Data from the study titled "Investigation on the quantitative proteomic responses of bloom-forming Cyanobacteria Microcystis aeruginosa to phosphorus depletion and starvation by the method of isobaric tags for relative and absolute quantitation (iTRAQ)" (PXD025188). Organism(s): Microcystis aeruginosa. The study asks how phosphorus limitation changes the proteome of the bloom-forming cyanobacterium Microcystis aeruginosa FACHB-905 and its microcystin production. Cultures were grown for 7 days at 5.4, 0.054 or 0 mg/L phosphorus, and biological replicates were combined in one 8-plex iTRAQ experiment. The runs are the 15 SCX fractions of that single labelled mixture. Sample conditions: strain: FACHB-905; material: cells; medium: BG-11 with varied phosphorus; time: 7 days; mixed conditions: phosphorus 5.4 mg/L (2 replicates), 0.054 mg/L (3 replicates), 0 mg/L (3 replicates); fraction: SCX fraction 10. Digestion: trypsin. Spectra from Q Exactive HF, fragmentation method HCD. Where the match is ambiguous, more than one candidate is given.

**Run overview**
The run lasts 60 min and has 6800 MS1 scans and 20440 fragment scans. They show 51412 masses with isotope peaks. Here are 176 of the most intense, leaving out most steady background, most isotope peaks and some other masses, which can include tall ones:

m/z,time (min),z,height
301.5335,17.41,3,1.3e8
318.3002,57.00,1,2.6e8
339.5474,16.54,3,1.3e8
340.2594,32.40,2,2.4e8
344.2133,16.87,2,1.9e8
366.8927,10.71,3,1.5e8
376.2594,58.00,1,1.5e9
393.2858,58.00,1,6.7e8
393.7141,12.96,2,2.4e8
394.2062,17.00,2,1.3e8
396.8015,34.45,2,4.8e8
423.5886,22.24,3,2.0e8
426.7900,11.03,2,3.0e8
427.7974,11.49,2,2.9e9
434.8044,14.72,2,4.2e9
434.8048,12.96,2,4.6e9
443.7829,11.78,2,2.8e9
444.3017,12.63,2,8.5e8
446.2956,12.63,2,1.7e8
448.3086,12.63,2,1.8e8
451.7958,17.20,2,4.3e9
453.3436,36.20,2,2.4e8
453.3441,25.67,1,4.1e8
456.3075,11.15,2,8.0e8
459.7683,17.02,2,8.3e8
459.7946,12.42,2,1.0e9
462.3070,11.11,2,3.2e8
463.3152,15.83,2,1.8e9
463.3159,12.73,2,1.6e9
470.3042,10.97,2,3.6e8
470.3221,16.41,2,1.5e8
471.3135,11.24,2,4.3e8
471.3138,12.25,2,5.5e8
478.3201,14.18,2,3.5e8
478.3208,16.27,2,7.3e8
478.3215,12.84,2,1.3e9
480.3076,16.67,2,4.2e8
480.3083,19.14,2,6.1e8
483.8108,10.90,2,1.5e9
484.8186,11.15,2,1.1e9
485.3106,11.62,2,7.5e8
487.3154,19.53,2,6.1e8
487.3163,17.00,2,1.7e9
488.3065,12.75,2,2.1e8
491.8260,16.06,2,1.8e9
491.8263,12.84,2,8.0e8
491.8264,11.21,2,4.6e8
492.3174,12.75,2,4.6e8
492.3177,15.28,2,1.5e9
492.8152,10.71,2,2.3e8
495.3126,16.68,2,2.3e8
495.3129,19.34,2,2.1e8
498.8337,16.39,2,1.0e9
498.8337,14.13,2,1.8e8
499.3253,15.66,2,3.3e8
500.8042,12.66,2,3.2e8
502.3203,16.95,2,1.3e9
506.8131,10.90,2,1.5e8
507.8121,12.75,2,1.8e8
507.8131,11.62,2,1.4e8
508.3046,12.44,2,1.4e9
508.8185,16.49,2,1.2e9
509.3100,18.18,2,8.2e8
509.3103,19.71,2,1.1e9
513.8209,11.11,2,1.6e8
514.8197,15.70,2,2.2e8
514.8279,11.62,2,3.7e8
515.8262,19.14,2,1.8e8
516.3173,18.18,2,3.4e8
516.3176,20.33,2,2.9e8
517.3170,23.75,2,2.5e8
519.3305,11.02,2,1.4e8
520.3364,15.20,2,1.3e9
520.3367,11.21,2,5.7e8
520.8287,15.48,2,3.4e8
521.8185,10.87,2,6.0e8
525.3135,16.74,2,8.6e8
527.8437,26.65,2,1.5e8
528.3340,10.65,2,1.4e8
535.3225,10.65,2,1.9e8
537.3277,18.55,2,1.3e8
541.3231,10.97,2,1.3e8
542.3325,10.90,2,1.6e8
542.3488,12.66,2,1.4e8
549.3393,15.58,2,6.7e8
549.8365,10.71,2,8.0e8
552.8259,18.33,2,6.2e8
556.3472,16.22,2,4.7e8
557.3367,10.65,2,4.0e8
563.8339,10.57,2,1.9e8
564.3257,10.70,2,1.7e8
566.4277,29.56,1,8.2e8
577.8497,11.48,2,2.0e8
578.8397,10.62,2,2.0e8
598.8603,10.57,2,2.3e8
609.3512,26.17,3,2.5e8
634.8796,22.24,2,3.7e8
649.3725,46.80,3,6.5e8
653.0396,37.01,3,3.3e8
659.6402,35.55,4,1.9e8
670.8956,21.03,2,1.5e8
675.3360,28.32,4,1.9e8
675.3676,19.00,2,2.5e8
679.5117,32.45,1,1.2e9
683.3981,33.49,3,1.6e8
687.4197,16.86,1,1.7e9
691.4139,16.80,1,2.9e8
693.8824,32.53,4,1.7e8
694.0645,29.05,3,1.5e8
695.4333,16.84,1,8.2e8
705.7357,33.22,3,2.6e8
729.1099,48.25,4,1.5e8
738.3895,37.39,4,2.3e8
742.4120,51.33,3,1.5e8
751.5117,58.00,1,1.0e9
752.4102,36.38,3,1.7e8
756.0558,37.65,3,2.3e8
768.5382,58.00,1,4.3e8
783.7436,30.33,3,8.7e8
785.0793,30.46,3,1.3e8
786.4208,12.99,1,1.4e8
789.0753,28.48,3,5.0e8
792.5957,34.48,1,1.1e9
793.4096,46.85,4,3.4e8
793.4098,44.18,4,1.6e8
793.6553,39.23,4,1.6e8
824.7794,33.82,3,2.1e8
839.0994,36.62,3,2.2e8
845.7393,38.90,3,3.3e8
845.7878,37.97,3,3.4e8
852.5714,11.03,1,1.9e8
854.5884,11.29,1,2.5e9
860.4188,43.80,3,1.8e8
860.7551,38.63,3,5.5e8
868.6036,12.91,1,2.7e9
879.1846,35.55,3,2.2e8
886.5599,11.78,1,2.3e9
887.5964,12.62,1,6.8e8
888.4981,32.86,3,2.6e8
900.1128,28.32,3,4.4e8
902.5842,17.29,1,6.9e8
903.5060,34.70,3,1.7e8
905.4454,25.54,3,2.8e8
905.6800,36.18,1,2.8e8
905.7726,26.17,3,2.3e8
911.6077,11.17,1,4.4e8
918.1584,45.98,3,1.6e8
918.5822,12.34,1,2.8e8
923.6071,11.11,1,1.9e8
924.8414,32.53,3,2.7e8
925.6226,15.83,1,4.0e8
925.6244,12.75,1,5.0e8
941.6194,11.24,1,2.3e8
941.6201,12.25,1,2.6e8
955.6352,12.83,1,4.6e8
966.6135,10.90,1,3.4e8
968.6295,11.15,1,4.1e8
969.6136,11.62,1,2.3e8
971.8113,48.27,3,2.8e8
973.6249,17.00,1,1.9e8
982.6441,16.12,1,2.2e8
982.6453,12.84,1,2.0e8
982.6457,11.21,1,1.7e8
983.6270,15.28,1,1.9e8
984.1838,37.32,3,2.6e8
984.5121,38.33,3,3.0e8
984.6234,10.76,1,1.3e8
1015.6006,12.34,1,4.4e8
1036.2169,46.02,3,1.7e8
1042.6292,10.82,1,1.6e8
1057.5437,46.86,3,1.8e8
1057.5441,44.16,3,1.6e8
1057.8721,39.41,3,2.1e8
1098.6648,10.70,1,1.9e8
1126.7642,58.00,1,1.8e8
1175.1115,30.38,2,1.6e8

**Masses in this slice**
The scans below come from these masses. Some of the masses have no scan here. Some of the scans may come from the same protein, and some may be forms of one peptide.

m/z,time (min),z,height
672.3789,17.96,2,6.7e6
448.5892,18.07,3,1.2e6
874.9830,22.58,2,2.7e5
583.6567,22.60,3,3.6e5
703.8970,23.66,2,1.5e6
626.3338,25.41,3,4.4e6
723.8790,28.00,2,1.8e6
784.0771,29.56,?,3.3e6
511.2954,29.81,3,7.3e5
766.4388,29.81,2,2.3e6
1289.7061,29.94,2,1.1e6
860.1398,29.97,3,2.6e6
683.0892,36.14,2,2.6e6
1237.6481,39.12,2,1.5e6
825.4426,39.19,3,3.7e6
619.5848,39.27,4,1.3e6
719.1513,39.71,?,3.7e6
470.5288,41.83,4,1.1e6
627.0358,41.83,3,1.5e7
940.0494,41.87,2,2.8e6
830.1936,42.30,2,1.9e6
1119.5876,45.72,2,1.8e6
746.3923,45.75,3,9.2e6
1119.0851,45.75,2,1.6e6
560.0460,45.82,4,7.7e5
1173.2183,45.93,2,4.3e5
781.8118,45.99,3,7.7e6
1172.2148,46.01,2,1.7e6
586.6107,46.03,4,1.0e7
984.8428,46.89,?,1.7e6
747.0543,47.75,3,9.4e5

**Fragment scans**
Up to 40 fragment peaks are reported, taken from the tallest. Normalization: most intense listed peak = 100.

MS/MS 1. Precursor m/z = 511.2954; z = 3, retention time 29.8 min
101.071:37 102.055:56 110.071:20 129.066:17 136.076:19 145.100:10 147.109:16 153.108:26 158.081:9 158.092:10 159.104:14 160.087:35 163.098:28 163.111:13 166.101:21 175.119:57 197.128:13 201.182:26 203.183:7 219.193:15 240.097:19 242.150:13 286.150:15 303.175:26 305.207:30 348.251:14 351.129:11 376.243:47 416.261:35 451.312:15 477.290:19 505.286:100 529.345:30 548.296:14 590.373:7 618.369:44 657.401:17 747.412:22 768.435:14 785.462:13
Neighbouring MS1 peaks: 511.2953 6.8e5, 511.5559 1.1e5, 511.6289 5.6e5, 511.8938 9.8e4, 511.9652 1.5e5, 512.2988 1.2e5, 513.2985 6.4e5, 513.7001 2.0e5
Assigned peaks:
175.119 y_1 +R
303.175 y_2 +Q
416.261 y_3 +L
529.345 y_4 +L
657.401 y_5 +Q
785.462 y_6 +Q
376.243 b_1 +[iTRAQ8plex]-A
505.286 b_2 +E
618.369 b_3 +L
747.412 b_4 +E
158.092 y_1-NH3
286.150 y_2-NH3
768.435 y_6-NH3
348.251 a_1
477.290 a_2
590.373 a_3
242.150 QL internal
101.071 imm. Q
102.055 imm. E
Top candidate: [iTRAQ8plex]-AELEQQLLQR (prob. 0.99)
From: Outer membrane efflux protein (MAE_14730, B0JUA7)

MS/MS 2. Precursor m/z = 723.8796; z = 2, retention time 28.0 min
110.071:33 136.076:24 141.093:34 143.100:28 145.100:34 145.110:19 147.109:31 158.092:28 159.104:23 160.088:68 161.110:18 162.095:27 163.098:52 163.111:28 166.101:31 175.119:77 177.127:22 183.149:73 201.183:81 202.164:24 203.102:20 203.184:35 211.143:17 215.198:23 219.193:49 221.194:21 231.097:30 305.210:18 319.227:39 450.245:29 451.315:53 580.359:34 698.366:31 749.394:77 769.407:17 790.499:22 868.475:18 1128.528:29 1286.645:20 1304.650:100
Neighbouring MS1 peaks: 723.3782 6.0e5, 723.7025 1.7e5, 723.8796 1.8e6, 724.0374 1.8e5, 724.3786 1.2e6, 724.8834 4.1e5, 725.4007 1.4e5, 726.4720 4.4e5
Assigned peaks:
175.119 y_1 +R
450.245 y_3 +QF
749.394 y_6 +AVE
698.366 b_3 +[iTRAQ8plex]-YTE
769.407 b_4 +A
868.475 b_5 +V
158.092 y_1-NH3
136.076 imm. Y
305.210 whole tag
Top candidate: [iTRAQ8plex]-YTEAVEQFR (prob. 0.99)
From: Carboxysome shell protein CcmK (ccmK1, B0JVM2)

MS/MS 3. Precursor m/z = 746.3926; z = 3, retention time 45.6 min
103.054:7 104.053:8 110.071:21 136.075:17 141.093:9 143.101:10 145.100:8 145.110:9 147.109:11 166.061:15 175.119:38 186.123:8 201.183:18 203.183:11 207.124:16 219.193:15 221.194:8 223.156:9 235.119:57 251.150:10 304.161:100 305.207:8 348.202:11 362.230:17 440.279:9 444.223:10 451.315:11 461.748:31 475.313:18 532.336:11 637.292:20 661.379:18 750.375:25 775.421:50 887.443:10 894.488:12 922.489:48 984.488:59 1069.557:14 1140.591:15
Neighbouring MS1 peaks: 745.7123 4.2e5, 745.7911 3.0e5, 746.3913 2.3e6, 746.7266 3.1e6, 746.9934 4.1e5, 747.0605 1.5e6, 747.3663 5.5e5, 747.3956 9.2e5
Assigned peaks:
175.119 y_1 +R
304.161 y_2 +E
637.292 y_5 +FAD
750.375 y_6 +L
887.443 y_7 +H
444.223 y_7^2+
984.488 y_8 +P
362.230 b_1 +[iTRAQ8plex]-G
475.313 b_2 +L
532.336 b_3 +G
661.379 b_4 +E
775.421 b_5 +N
922.489 b_6 +F
1069.557 b_7 +F
1140.591 b_8 +A
207.124 PH-CO internal
223.156 HL-CO internal
235.119 PH internal
251.150 HL internal
348.202 LPH internal
110.071 imm. H
Top candidate: [iTRAQ8plex]-GLGENFFALPHLFADER (prob. 0.99)
From: 4-alpha-glucanotransferase (MAE_17790, B0JWC1)

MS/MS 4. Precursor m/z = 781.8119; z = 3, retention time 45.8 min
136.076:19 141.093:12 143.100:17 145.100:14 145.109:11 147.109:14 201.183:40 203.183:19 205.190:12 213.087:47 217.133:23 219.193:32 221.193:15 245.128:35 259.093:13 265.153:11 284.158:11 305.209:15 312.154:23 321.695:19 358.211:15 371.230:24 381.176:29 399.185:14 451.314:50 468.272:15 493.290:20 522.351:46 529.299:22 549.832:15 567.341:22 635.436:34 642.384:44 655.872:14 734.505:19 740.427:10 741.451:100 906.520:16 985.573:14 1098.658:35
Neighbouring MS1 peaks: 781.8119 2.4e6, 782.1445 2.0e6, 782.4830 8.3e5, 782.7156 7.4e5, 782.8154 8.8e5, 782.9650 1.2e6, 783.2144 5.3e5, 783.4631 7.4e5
Assigned peaks:
451.314 y_1 +K[iTRAQ8plex]
522.351 y_2 +A
635.436 y_3 +L
734.505 y_4 +V
529.299 b_2 +[iTRAQ8plex]-SH
265.153 b_2^2+
642.384 b_3 +L
321.695 b_3^2+
741.451 b_4 +V
371.230 b_4^2+
985.573 b_6 +PF
493.290 b_6^2+
1098.658 b_7 +L
549.832 b_7^2+
655.872 b_9^2+ +PD
213.087 PD internal
217.133 PF-CO internal
245.128 PF internal
312.154 PDV internal
358.211 PFL internal
399.185 PDVS internal
305.209 whole tag
Top candidate: [iTRAQ8plex]-SHLVPFLPDVSLVLAK[iTRAQ8plex] (prob. 0.99)
From: Glycine dehydrogenase (decarboxylating) (gcvP, B0JQ00)

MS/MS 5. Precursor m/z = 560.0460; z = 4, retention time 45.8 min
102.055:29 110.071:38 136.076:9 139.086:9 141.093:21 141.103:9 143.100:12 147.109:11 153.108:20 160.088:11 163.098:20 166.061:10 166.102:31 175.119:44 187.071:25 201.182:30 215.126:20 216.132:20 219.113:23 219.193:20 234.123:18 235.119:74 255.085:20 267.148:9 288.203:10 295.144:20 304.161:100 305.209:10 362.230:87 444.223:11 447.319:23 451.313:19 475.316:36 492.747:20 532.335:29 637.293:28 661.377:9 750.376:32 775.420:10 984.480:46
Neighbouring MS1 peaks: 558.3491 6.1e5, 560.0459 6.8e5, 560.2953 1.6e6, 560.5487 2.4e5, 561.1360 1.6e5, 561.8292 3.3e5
Same neutral mass as scan 3, in a different charge state and at about the same time. The peaks in common include that scan's b_4, b_5, y_1, y_2, y_5, y_6, y_7^2+ and y_8.
Assigned peaks:
175.119 y_1 +R
304.161 y_2 +E
637.293 y_5 +FAD
750.376 y_6 +L
444.223 y_7^2+ +H
984.480 y_8 +P
492.747 y_8^2+
362.230 b_1 +[iTRAQ8plex]-G
475.316 b_2 +L
532.335 b_3 +G
661.377 b_4 +E
775.420 b_5 +N
447.319 a_2
187.071 GE internal
219.113 FA internal
235.119 PH internal
267.148 FF-CO internal
295.144 FF internal
102.055 imm. E
110.071 imm. H
305.209 whole tag
Top candidate: [iTRAQ8plex]-GLGENFFALPHLFADER (prob. 0.99)
From: 4-alpha-glucanotransferase (MAE_17790, B0JWC1)

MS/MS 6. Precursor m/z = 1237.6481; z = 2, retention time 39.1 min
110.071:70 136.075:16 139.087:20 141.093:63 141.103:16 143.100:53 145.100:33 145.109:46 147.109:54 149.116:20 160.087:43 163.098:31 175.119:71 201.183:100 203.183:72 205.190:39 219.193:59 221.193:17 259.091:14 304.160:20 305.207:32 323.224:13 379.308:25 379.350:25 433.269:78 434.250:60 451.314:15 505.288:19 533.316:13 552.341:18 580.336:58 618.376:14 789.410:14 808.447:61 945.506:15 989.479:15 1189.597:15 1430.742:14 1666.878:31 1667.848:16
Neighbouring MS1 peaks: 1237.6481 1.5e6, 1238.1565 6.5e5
Assigned peaks:
175.119 y_1 +R
304.160 y_2 +E
789.410 y_7
989.479 y_9 +AE
1189.597 y_11 +TV
1430.742 y_13 +QI
1666.878 y_15 +HV
433.269 b_1 +[iTRAQ8plex]-Q
580.336 b_2 +F
808.447 b_4 +ID
945.506 b_5 +H
552.341 a_2
110.071 imm. H
Top candidate: [iTRAQ8plex]-QFIDHVQITVAETVGVEER (prob. 0.90)
From: Glucose-6-phosphate 1-dehydrogenase (zwf, B0JT83)

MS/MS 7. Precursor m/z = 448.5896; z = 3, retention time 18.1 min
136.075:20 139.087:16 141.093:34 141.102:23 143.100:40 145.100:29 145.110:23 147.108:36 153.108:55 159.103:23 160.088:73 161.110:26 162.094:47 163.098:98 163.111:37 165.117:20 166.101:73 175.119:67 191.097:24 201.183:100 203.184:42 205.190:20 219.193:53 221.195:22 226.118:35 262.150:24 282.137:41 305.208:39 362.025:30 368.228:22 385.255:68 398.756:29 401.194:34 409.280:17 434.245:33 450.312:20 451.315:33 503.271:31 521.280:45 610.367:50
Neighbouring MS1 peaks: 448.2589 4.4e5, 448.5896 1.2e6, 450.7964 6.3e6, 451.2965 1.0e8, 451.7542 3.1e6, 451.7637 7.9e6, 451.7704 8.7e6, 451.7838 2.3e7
Assigned peaks:
175.119 y_1 +R
385.255 y_3 +PL
610.367 y_5 +PQ
521.280 b_2 +[iTRAQ8plex]-ES
368.228 y_3-NH3
503.271 b_2-H2O
Top candidate: [iTRAQ8plex]-ESVNPQPLR (prob. 0.98)
From: Carboxysome shell protein CcmK (ccmK1, B0JVM2)

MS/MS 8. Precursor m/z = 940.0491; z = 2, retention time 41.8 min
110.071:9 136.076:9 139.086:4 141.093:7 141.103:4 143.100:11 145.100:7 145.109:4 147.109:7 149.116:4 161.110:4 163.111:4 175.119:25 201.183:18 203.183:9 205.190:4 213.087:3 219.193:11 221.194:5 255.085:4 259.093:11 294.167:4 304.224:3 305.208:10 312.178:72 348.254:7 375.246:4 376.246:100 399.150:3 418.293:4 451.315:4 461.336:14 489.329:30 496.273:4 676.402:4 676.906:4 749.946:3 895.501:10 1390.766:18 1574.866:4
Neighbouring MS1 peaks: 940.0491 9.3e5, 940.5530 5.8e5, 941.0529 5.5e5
Assigned peaks:
175.119 y_1 +R
312.178 y_2 +H
895.501 y_7
1390.766 y_12
376.246 b_1 +[iTRAQ8plex]-A
489.329 b_2 +I
294.167 y_2-H2O
348.254 a_1
461.336 a_2
496.273 PLGID internal
110.071 imm. H
Top candidate: [iTRAQ8plex]-AIPLGIDIIIEDHR (prob. 0.90)
From: Glycine dehydrogenase (decarboxylating) (gcvP, B0JQ00)

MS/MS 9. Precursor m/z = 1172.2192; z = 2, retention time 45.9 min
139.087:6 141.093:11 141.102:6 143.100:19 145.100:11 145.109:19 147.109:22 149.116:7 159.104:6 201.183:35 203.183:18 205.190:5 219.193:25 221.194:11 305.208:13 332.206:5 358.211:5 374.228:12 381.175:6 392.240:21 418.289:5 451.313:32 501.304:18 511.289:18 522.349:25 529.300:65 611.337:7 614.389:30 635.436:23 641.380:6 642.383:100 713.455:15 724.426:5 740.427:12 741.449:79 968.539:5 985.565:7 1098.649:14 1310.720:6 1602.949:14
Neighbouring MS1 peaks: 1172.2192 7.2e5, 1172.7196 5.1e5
The same neutral mass as scan 4, at another charge and at about the same time. Recurring here: scan 4's b_2, b_3, b_4, b_6, b_7, y_1, y_2 and y_3.
Assigned peaks:
451.313 y_1 +K[iTRAQ8plex]
522.349 y_2 +A
635.436 y_3 +L
1602.949 y_12
392.240 b_1 +[iTRAQ8plex]-S
529.300 b_2 +H
642.383 b_3 +L
741.449 b_4 +V
985.565 b_6 +PF
1098.649 b_7 +L
1310.720 b_9 +PD
511.289 b_2-H2O
501.304 a_2
614.389 a_3
713.455 a_4
358.211 PFL internal
611.337 PDVSLV internal
305.208 whole tag
Top candidate: [iTRAQ8plex]-SHLVPFLPDVSLVLAK[iTRAQ8plex] (prob. 0.99)
From: Glycine dehydrogenase (decarboxylating) (gcvP, B0JQ00)

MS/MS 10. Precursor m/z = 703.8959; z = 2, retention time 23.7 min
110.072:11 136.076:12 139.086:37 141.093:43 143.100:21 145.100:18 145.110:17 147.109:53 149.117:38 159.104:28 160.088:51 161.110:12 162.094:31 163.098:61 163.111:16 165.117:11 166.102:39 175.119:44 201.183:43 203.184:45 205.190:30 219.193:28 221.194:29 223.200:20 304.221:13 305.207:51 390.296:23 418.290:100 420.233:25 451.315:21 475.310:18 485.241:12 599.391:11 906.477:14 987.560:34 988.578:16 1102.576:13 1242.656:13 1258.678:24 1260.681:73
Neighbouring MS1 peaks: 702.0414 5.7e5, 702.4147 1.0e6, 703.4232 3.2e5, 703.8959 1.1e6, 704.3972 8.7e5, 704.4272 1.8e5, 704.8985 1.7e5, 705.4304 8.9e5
Assigned peaks:
175.119 y_1 +R
987.560 y_9
420.233 b_1 +[iTRAQ8plex]-D
906.477 b_6
Top candidate: [iTRAQ8plex]-DLSSAQVLNR (prob. 0.90)
From: Glucose-6-phosphate 1-dehydrogenase (zwf, B0JT83)

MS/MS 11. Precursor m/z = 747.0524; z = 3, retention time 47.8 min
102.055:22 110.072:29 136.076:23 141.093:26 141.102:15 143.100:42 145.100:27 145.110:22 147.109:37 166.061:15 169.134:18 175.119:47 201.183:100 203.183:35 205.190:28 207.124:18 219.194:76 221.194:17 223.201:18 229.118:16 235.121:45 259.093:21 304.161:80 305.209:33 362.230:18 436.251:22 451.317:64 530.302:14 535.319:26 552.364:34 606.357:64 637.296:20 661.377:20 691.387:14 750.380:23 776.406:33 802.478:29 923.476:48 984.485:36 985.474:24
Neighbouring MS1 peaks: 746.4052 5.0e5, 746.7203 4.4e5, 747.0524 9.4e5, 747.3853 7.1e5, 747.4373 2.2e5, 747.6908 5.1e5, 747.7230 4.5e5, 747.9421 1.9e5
Assigned peaks:
175.119 y_1 +R
304.161 y_2 +E
637.296 y_5 +FAD
750.380 y_6 +L
984.485 y_8 +PH
362.230 b_1 +[iTRAQ8plex]-G
661.377 b_4 +LGE
776.406 b_5 +N[Deamidated]
923.476 b_6 +F
102.055 imm. E
110.072 imm. H
Top candidate: [iTRAQ8plex]-GLGEN[Deamidated]FFALPHLFADER with an M+1 precursor (prob. 0.70)
From: 4-alpha-glucanotransferase (MAE_17790, B0JWC1), if the peptide is right

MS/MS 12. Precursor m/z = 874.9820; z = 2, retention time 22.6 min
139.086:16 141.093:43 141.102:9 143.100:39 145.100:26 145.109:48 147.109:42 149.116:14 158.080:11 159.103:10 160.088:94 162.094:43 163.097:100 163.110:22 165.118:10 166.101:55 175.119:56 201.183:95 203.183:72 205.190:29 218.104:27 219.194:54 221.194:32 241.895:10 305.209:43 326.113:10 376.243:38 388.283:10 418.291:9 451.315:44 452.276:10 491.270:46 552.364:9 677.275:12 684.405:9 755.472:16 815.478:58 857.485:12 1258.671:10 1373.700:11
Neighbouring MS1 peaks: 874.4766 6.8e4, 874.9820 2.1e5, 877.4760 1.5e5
Assigned peaks:
451.315 y_1 +K[iTRAQ8plex]
552.364 y_2 +T
1258.671 y_10
1373.700 y_11 +D
376.243 b_1 +[iTRAQ8plex]-A
491.270 b_2 +D
305.209 whole tag
Top candidate: [iTRAQ8plex]-ADGSGTTGVFTK[iTRAQ8plex] (prob. 0.90)
From: Phosphate-binding protein (pstS, B0JWI0)

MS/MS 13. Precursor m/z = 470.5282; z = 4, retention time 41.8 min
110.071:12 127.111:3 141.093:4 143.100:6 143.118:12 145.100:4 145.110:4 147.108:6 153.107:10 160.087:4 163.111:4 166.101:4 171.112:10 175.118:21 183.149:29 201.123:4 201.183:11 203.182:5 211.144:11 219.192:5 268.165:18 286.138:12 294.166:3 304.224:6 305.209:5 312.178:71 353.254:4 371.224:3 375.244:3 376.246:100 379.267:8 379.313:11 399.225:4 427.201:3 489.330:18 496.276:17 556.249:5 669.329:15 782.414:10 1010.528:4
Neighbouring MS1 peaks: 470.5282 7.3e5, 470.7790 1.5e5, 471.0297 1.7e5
The same neutral mass as scan 8, at another charge and at about the same time. Recurring here: that scan's b_1, b_2, y_1 and y_2.
Assigned peaks:
175.118 y_1 +R
312.178 y_2 +H
427.201 y_3 +D
556.249 y_4 +E
669.329 y_5 +I
782.414 y_6 +I
1010.528 y_8 +DI
376.246 b_1 +[iTRAQ8plex]-A
489.330 b_2 +I
294.166 y_2-H2O
143.118 LG-CO internal
171.112 LG internal
183.149 IP-CO internal
211.144 IP internal
268.165 PLG internal
286.138 GID internal
399.225 LGID internal
496.276 PLGID internal
110.071 imm. H
Top candidate: [iTRAQ8plex]-AIPLGIDIIIEDHR (prob. 0.99)
From: Glycine dehydrogenase (decarboxylating) (gcvP, B0JQ00)

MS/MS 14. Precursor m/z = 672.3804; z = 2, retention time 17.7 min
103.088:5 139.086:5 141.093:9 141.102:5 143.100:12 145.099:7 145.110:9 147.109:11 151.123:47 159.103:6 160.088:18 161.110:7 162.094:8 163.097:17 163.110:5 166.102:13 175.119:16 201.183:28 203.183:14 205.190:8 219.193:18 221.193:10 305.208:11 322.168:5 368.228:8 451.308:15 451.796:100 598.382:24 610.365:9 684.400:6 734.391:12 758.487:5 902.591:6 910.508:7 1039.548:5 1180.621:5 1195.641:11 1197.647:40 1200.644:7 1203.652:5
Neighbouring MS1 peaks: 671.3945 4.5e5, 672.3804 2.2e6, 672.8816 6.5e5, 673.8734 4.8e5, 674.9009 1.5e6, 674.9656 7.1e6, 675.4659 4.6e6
Assigned peaks:
175.119 y_1 +R
610.365 y_5
910.508 y_8 +SVN
734.391 b_4
368.228 y_3-NH3
1039.548 b_7-NH3
Top candidate: [iTRAQ8plex]-ESVNPQPLR (prob. 0.90)
From: Carboxysome shell protein CcmK (ccmK1, B0JVM2)

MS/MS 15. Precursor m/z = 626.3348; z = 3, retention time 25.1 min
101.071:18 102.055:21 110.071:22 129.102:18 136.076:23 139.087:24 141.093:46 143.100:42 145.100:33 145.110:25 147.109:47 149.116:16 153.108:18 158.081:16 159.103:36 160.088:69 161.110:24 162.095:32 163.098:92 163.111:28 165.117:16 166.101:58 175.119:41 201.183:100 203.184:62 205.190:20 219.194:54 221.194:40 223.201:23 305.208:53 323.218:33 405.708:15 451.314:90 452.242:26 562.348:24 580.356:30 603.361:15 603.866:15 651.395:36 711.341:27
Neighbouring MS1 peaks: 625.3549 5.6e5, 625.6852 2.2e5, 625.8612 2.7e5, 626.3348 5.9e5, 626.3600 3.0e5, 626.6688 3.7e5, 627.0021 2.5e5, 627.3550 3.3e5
Assigned peaks:
451.314 y_1 +K[iTRAQ8plex]
580.356 y_2 +E
651.395 y_3 +A
452.242 b_1 +[iTRAQ8plex]-M[Oxidation]
711.341 b_3 +MQ
562.348 y_2-H2O
101.071 imm. Q
102.055 imm. E
305.208 whole tag
Top candidate: [iTRAQ8plex]-M[Oxidation]MQVSSELAEK[iTRAQ8plex] (prob. 0.95)
From: Nucleoside diphosphate kinase (ndk, B0JHT4)

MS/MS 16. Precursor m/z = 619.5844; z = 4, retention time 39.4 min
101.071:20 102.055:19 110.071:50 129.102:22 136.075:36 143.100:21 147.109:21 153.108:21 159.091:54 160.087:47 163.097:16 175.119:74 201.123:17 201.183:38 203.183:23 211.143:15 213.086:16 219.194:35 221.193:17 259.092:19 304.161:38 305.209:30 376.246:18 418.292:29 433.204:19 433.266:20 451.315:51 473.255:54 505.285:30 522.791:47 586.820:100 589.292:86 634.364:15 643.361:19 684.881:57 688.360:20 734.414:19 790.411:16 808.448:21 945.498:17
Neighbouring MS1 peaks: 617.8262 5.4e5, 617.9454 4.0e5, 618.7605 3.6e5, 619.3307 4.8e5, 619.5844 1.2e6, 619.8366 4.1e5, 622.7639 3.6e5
Assigned peaks:
175.119 y_1 +R
304.161 y_2 +E
433.204 y_3 +E
589.292 y_5 +GV
688.360 y_6 +V
433.266 b_1 +[iTRAQ8plex]-Q
808.448 b_4 +FID
945.498 b_5 +H
473.255 b_5^2+
522.791 b_6^2+ +V
586.820 b_7^2+ +Q
643.361 b_8^2+ +I
634.364 b_8-H2O^2+
684.881 b_9-H2O^2+
734.414 b_10-H2O^2+
201.123 TV internal
259.092 EE internal
101.071 imm. Q
102.055 imm. E
110.071 imm. H
305.209 whole tag
Top candidate: [iTRAQ8plex]-QFIDHVQITVAETVGVEER with an M+1 precursor (prob. 0.99)
From: Glucose-6-phosphate 1-dehydrogenase (zwf, B0JT83)

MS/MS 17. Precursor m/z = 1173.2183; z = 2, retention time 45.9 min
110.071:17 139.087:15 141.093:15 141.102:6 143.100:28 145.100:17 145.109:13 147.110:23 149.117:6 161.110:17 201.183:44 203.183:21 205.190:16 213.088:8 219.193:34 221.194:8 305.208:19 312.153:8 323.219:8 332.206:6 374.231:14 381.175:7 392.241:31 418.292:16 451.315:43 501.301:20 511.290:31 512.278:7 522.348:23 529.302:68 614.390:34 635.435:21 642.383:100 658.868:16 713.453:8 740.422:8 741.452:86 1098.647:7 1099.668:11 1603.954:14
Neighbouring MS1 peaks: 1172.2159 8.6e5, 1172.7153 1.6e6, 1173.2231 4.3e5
Assigned peaks:
451.315 y_1 +K[iTRAQ8plex]
522.348 y_2 +A
635.435 y_3 +L
392.241 b_1 +[iTRAQ8plex]-S
529.302 b_2 +H
642.383 b_3 +L
741.452 b_4 +V
1098.647 b_7 +PFL
511.290 b_2-H2O
501.301 a_2
614.390 a_3
713.453 a_4
213.088 PD internal
312.153 PDV internal
110.071 imm. H
305.208 whole tag
Top candidate: [iTRAQ8plex]-SHLVPFLPDVSLVLAK[iTRAQ8plex] with an M+2 precursor (prob. 0.99)
From: Glycine dehydrogenase (decarboxylating) (gcvP, B0JQ00)

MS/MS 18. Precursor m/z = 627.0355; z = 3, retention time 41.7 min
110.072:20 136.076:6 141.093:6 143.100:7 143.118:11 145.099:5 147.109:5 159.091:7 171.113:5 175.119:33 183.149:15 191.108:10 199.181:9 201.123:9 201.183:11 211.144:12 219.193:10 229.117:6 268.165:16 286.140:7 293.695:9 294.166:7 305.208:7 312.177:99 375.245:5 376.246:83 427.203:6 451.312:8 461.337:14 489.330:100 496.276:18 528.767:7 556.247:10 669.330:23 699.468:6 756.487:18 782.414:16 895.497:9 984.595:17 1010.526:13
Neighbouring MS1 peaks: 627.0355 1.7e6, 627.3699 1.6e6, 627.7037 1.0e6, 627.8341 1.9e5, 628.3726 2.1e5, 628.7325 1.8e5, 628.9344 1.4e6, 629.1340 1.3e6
The same neutral mass as scan 13, in a different charge state and at about the same time. Recurring here: scan 13's b_2, y_1, y_2, y_3, y_4, y_5, y_6 and y_8.
Assigned peaks:
175.119 y_1 +R
312.177 y_2 +H
427.203 y_3 +D
556.247 y_4 +E
669.330 y_5 +I
782.414 y_6 +I
895.497 y_7 +I
1010.526 y_8 +D
376.246 b_1 +[iTRAQ8plex]-A
489.330 b_2 +I
699.468 b_4 +PL
756.487 b_5 +G
984.595 b_7 +ID
294.166 y_2-H2O
461.337 a_2
143.118 LG-CO internal
171.113 LG internal
183.149 IP-CO internal
201.123 ID-CO internal
211.144 IP internal
229.117 ID internal
268.165 PLG internal
286.140 GID internal
496.276 PLGID internal
110.072 imm. H
Top candidate: [iTRAQ8plex]-AIPLGIDIIIEDHR (prob. 0.99)
From: Glycine dehydrogenase (decarboxylating) (gcvP, B0JQ00)

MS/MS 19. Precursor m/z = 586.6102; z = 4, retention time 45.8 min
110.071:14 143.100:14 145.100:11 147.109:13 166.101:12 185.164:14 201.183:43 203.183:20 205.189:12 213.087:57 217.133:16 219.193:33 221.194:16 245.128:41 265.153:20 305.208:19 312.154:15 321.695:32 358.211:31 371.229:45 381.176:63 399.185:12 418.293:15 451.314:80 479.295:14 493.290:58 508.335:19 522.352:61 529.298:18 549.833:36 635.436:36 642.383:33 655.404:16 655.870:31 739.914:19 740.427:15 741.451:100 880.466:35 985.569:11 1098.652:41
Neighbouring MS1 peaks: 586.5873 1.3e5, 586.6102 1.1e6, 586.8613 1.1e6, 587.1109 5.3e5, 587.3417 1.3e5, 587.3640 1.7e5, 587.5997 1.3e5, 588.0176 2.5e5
Same neutral mass as scan 4, at another charge and at about the same time. Shared peaks include that scan's b_6, b_6^2+, b_7, b_7^2+, b_9^2+, y_1, y_2 and y_3.
Assigned peaks:
451.314 y_1 +K[iTRAQ8plex]
522.352 y_2 +A
635.436 y_3 +L
529.298 b_2 +[iTRAQ8plex]-SH
265.153 b_2^2+
642.383 b_3 +L
321.695 b_3^2+
741.451 b_4 +V
371.229 b_4^2+
985.569 b_6 +PF
493.290 b_6^2+
1098.652 b_7 +L
549.833 b_7^2+
655.870 b_9^2+ +PD
739.914 b_11-H2O^2+
213.087 PD internal
217.133 PF-CO internal
245.128 PF internal
312.154 PDV internal
358.211 PFL internal
399.185 PDVS internal
110.071 imm. H
Top candidate: [iTRAQ8plex]-SHLVPFLPDVSLVLAK[iTRAQ8plex] (prob. 0.99)
From: Glycine dehydrogenase (decarboxylating) (gcvP, B0JQ00)

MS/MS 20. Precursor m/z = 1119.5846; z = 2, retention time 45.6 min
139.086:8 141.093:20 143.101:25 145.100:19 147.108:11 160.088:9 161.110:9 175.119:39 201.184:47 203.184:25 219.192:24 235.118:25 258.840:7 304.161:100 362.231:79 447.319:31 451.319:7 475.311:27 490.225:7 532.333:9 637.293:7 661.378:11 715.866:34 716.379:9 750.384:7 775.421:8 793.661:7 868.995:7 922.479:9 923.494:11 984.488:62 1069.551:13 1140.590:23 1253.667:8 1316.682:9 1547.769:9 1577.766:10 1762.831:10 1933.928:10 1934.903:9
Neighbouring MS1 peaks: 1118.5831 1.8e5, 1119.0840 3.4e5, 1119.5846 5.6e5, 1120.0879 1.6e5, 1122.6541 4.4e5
Assigned peaks:
175.119 y_1 +R
304.161 y_2 +E
490.225 y_4 +AD
637.293 y_5 +F
750.384 y_6 +L
984.488 y_8 +PH
1762.831 y_15
362.231 b_1 +[iTRAQ8plex]-G
475.311 b_2 +L
532.333 b_3 +G
661.378 b_4 +E
775.421 b_5 +N
922.479 b_6 +F
1069.551 b_7 +F
1140.590 b_8 +A
1253.667 b_9 +L
447.319 a_2
235.118 PH internal
Top candidate: [iTRAQ8plex]-GLGENFFALPHLFADER with an M+1 precursor (prob. 0.99)
From: 4-alpha-glucanotransferase (MAE_17790, B0JWC1)

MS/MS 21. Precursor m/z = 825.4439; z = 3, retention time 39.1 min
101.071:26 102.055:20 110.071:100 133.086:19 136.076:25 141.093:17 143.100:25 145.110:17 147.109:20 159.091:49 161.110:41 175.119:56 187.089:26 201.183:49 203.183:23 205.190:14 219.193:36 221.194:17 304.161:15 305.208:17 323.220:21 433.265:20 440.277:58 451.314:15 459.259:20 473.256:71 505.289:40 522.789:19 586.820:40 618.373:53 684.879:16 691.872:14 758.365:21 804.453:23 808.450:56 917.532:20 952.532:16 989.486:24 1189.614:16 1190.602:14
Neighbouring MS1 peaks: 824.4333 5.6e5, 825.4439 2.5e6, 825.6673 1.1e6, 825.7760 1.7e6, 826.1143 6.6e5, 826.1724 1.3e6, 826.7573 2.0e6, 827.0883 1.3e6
Same neutral mass as scan 6, at another charge and at about the same time. Recurring here: scan 6's b_1, b_4, y_1, y_2, y_9 and y_11.
Assigned peaks:
175.119 y_1 +R
304.161 y_2 +E
989.486 y_9
1189.614 y_11 +TV
433.265 b_1 +[iTRAQ8plex]-Q
808.450 b_4 +FID
473.256 b_5^2+ +H
522.789 b_6^2+ +V
586.820 b_7^2+ +Q
684.879 b_9-H2O^2+
101.071 imm. Q
102.055 imm. E
110.071 imm. H
Top candidate: [iTRAQ8plex]-QFIDHVQITVAETVGVEER (prob. 0.99)
From: Glucose-6-phosphate 1-dehydrogenase (zwf, B0JT83)

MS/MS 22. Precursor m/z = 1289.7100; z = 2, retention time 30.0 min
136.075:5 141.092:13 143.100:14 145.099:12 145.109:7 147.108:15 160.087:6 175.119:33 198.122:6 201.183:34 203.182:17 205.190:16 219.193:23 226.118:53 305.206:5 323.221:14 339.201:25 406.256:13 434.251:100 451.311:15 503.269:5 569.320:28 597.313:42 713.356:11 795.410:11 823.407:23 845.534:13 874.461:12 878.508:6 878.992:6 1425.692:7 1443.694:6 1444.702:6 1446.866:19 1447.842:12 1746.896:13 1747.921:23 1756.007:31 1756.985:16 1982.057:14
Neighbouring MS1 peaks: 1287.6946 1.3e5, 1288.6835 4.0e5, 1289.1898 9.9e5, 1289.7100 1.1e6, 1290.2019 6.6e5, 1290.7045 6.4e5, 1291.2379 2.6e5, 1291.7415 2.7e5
Assigned peaks:
451.311 y_1 +K[iTRAQ8plex]
845.534 y_5
1446.866 y_10
1756.007 y_13 +PPD
878.508 y_13^2+
1982.057 y_15 +PE
434.251 b_1 +[iTRAQ8plex]-E
597.313 b_2 +Y
823.407 b_4 +PE
406.256 a_1
569.320 a_2
795.410 a_4
136.075 imm. Y
Top candidate: [iTRAQ8plex]-EYPEPPDFIANRPPTVK[iTRAQ8plex] (prob. 0.90)
From: DUF1823 domain-containing protein (MAE_35760, B0JNG8)

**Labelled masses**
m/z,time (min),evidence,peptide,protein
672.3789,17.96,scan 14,[iTRAQ8plex]-ESVNPQPLR,ccmK1
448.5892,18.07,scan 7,[iTRAQ8plex]-ESVNPQPLR,ccmK1
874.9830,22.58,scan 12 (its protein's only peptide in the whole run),[iTRAQ8plex]-ADGSGTTGVFTK[iTRAQ8plex],pstS (rests on one peptide)
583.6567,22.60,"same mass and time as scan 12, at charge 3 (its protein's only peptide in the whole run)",[iTRAQ8plex]-ADGSGTTGVFTK[iTRAQ8plex],pstS (rests on one peptide)
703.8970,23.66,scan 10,[iTRAQ8plex]-DLSSAQVLNR,zwf
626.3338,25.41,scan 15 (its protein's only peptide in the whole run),[iTRAQ8plex]-M[Oxidation]MQVSSELAEK[iTRAQ8plex],ndk (rests on one peptide)
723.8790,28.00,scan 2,[iTRAQ8plex]-YTEAVEQFR,ccmK1
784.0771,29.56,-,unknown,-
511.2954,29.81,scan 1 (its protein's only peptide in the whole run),[iTRAQ8plex]-AELEQQLLQR,Outer membrane efflux protein (B0JUA7) (rests on one peptide)
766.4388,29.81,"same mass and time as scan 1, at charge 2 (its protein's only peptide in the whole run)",[iTRAQ8plex]-AELEQQLLQR,Outer membrane efflux protein (B0JUA7) (rests on one peptide)
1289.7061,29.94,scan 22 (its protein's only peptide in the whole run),[iTRAQ8plex]-EYPEPPDFIANRPPTVK[iTRAQ8plex],DUF1823 domain-containing protein (B0JNG8) (rests on one peptide)
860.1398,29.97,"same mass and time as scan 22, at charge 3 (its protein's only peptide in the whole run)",[iTRAQ8plex]-EYPEPPDFIANRPPTVK[iTRAQ8plex],DUF1823 domain-containing protein (B0JNG8) (rests on one peptide)
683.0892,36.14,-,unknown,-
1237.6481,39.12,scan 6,[iTRAQ8plex]-QFIDHVQITVAETVGVEER,zwf
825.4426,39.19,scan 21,[iTRAQ8plex]-QFIDHVQITVAETVGVEER,zwf
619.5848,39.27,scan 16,[iTRAQ8plex]-QFIDHVQITVAETVGVEER with an M+1 precursor,zwf
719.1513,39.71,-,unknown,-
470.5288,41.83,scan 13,[iTRAQ8plex]-AIPLGIDIIIEDHR,gcvP
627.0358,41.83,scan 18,[iTRAQ8plex]-AIPLGIDIIIEDHR,gcvP
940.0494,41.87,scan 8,[iTRAQ8plex]-AIPLGIDIIIEDHR,gcvP
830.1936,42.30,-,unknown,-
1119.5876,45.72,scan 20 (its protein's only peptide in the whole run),[iTRAQ8plex]-GLGENFFALPHLFADER with an M+1 precursor,4-alpha-glucanotransferase (B0JWC1) (rests on one peptide)
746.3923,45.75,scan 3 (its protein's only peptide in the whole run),[iTRAQ8plex]-GLGENFFALPHLFADER,4-alpha-glucanotransferase (B0JWC1) (rests on one peptide)
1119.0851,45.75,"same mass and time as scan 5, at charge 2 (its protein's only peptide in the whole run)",[iTRAQ8plex]-GLGENFFALPHLFADER,4-alpha-glucanotransferase (B0JWC1) (rests on one peptide)
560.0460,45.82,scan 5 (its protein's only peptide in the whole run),[iTRAQ8plex]-GLGENFFALPHLFADER,4-alpha-glucanotransferase (B0JWC1) (rests on one peptide)
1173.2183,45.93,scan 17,[iTRAQ8plex]-SHLVPFLPDVSLVLAK[iTRAQ8plex] with an M+2 precursor,gcvP
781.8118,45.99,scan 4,[iTRAQ8plex]-SHLVPFLPDVSLVLAK[iTRAQ8plex],gcvP
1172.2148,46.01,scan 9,[iTRAQ8plex]-SHLVPFLPDVSLVLAK[iTRAQ8plex],gcvP
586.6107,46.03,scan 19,[iTRAQ8plex]-SHLVPFLPDVSLVLAK[iTRAQ8plex],gcvP
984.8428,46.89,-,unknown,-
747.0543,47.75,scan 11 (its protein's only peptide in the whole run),[iTRAQ8plex]-GLGEN[Deamidated]FFALPHLFADER with an M+1 precursor (uncertain),"4-alpha-glucanotransferase (B0JWC1), if the peptide is right (rests on one peptide)"

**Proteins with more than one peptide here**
- Scans 2, 7 and 14: 2 peptides of Carboxysome shell protein CcmK (ccmK1, B0JVM2). These scans cover residues 94-111 of its 113 residues.
- Scans 4, 8, 9, 13, 17, 18 and 19: 2 peptides of Glycine dehydrogenase (decarboxylating) (gcvP, B0JQ00). These scans cover residues 205-218 and 741-756 of its 981 residues.
- Scans 6, 10, 16 and 21: 2 peptides of Glucose-6-phosphate 1-dehydrogenase (zwf, B0JT83). These scans cover residues 172-181 and 224-242 of its 509 residues.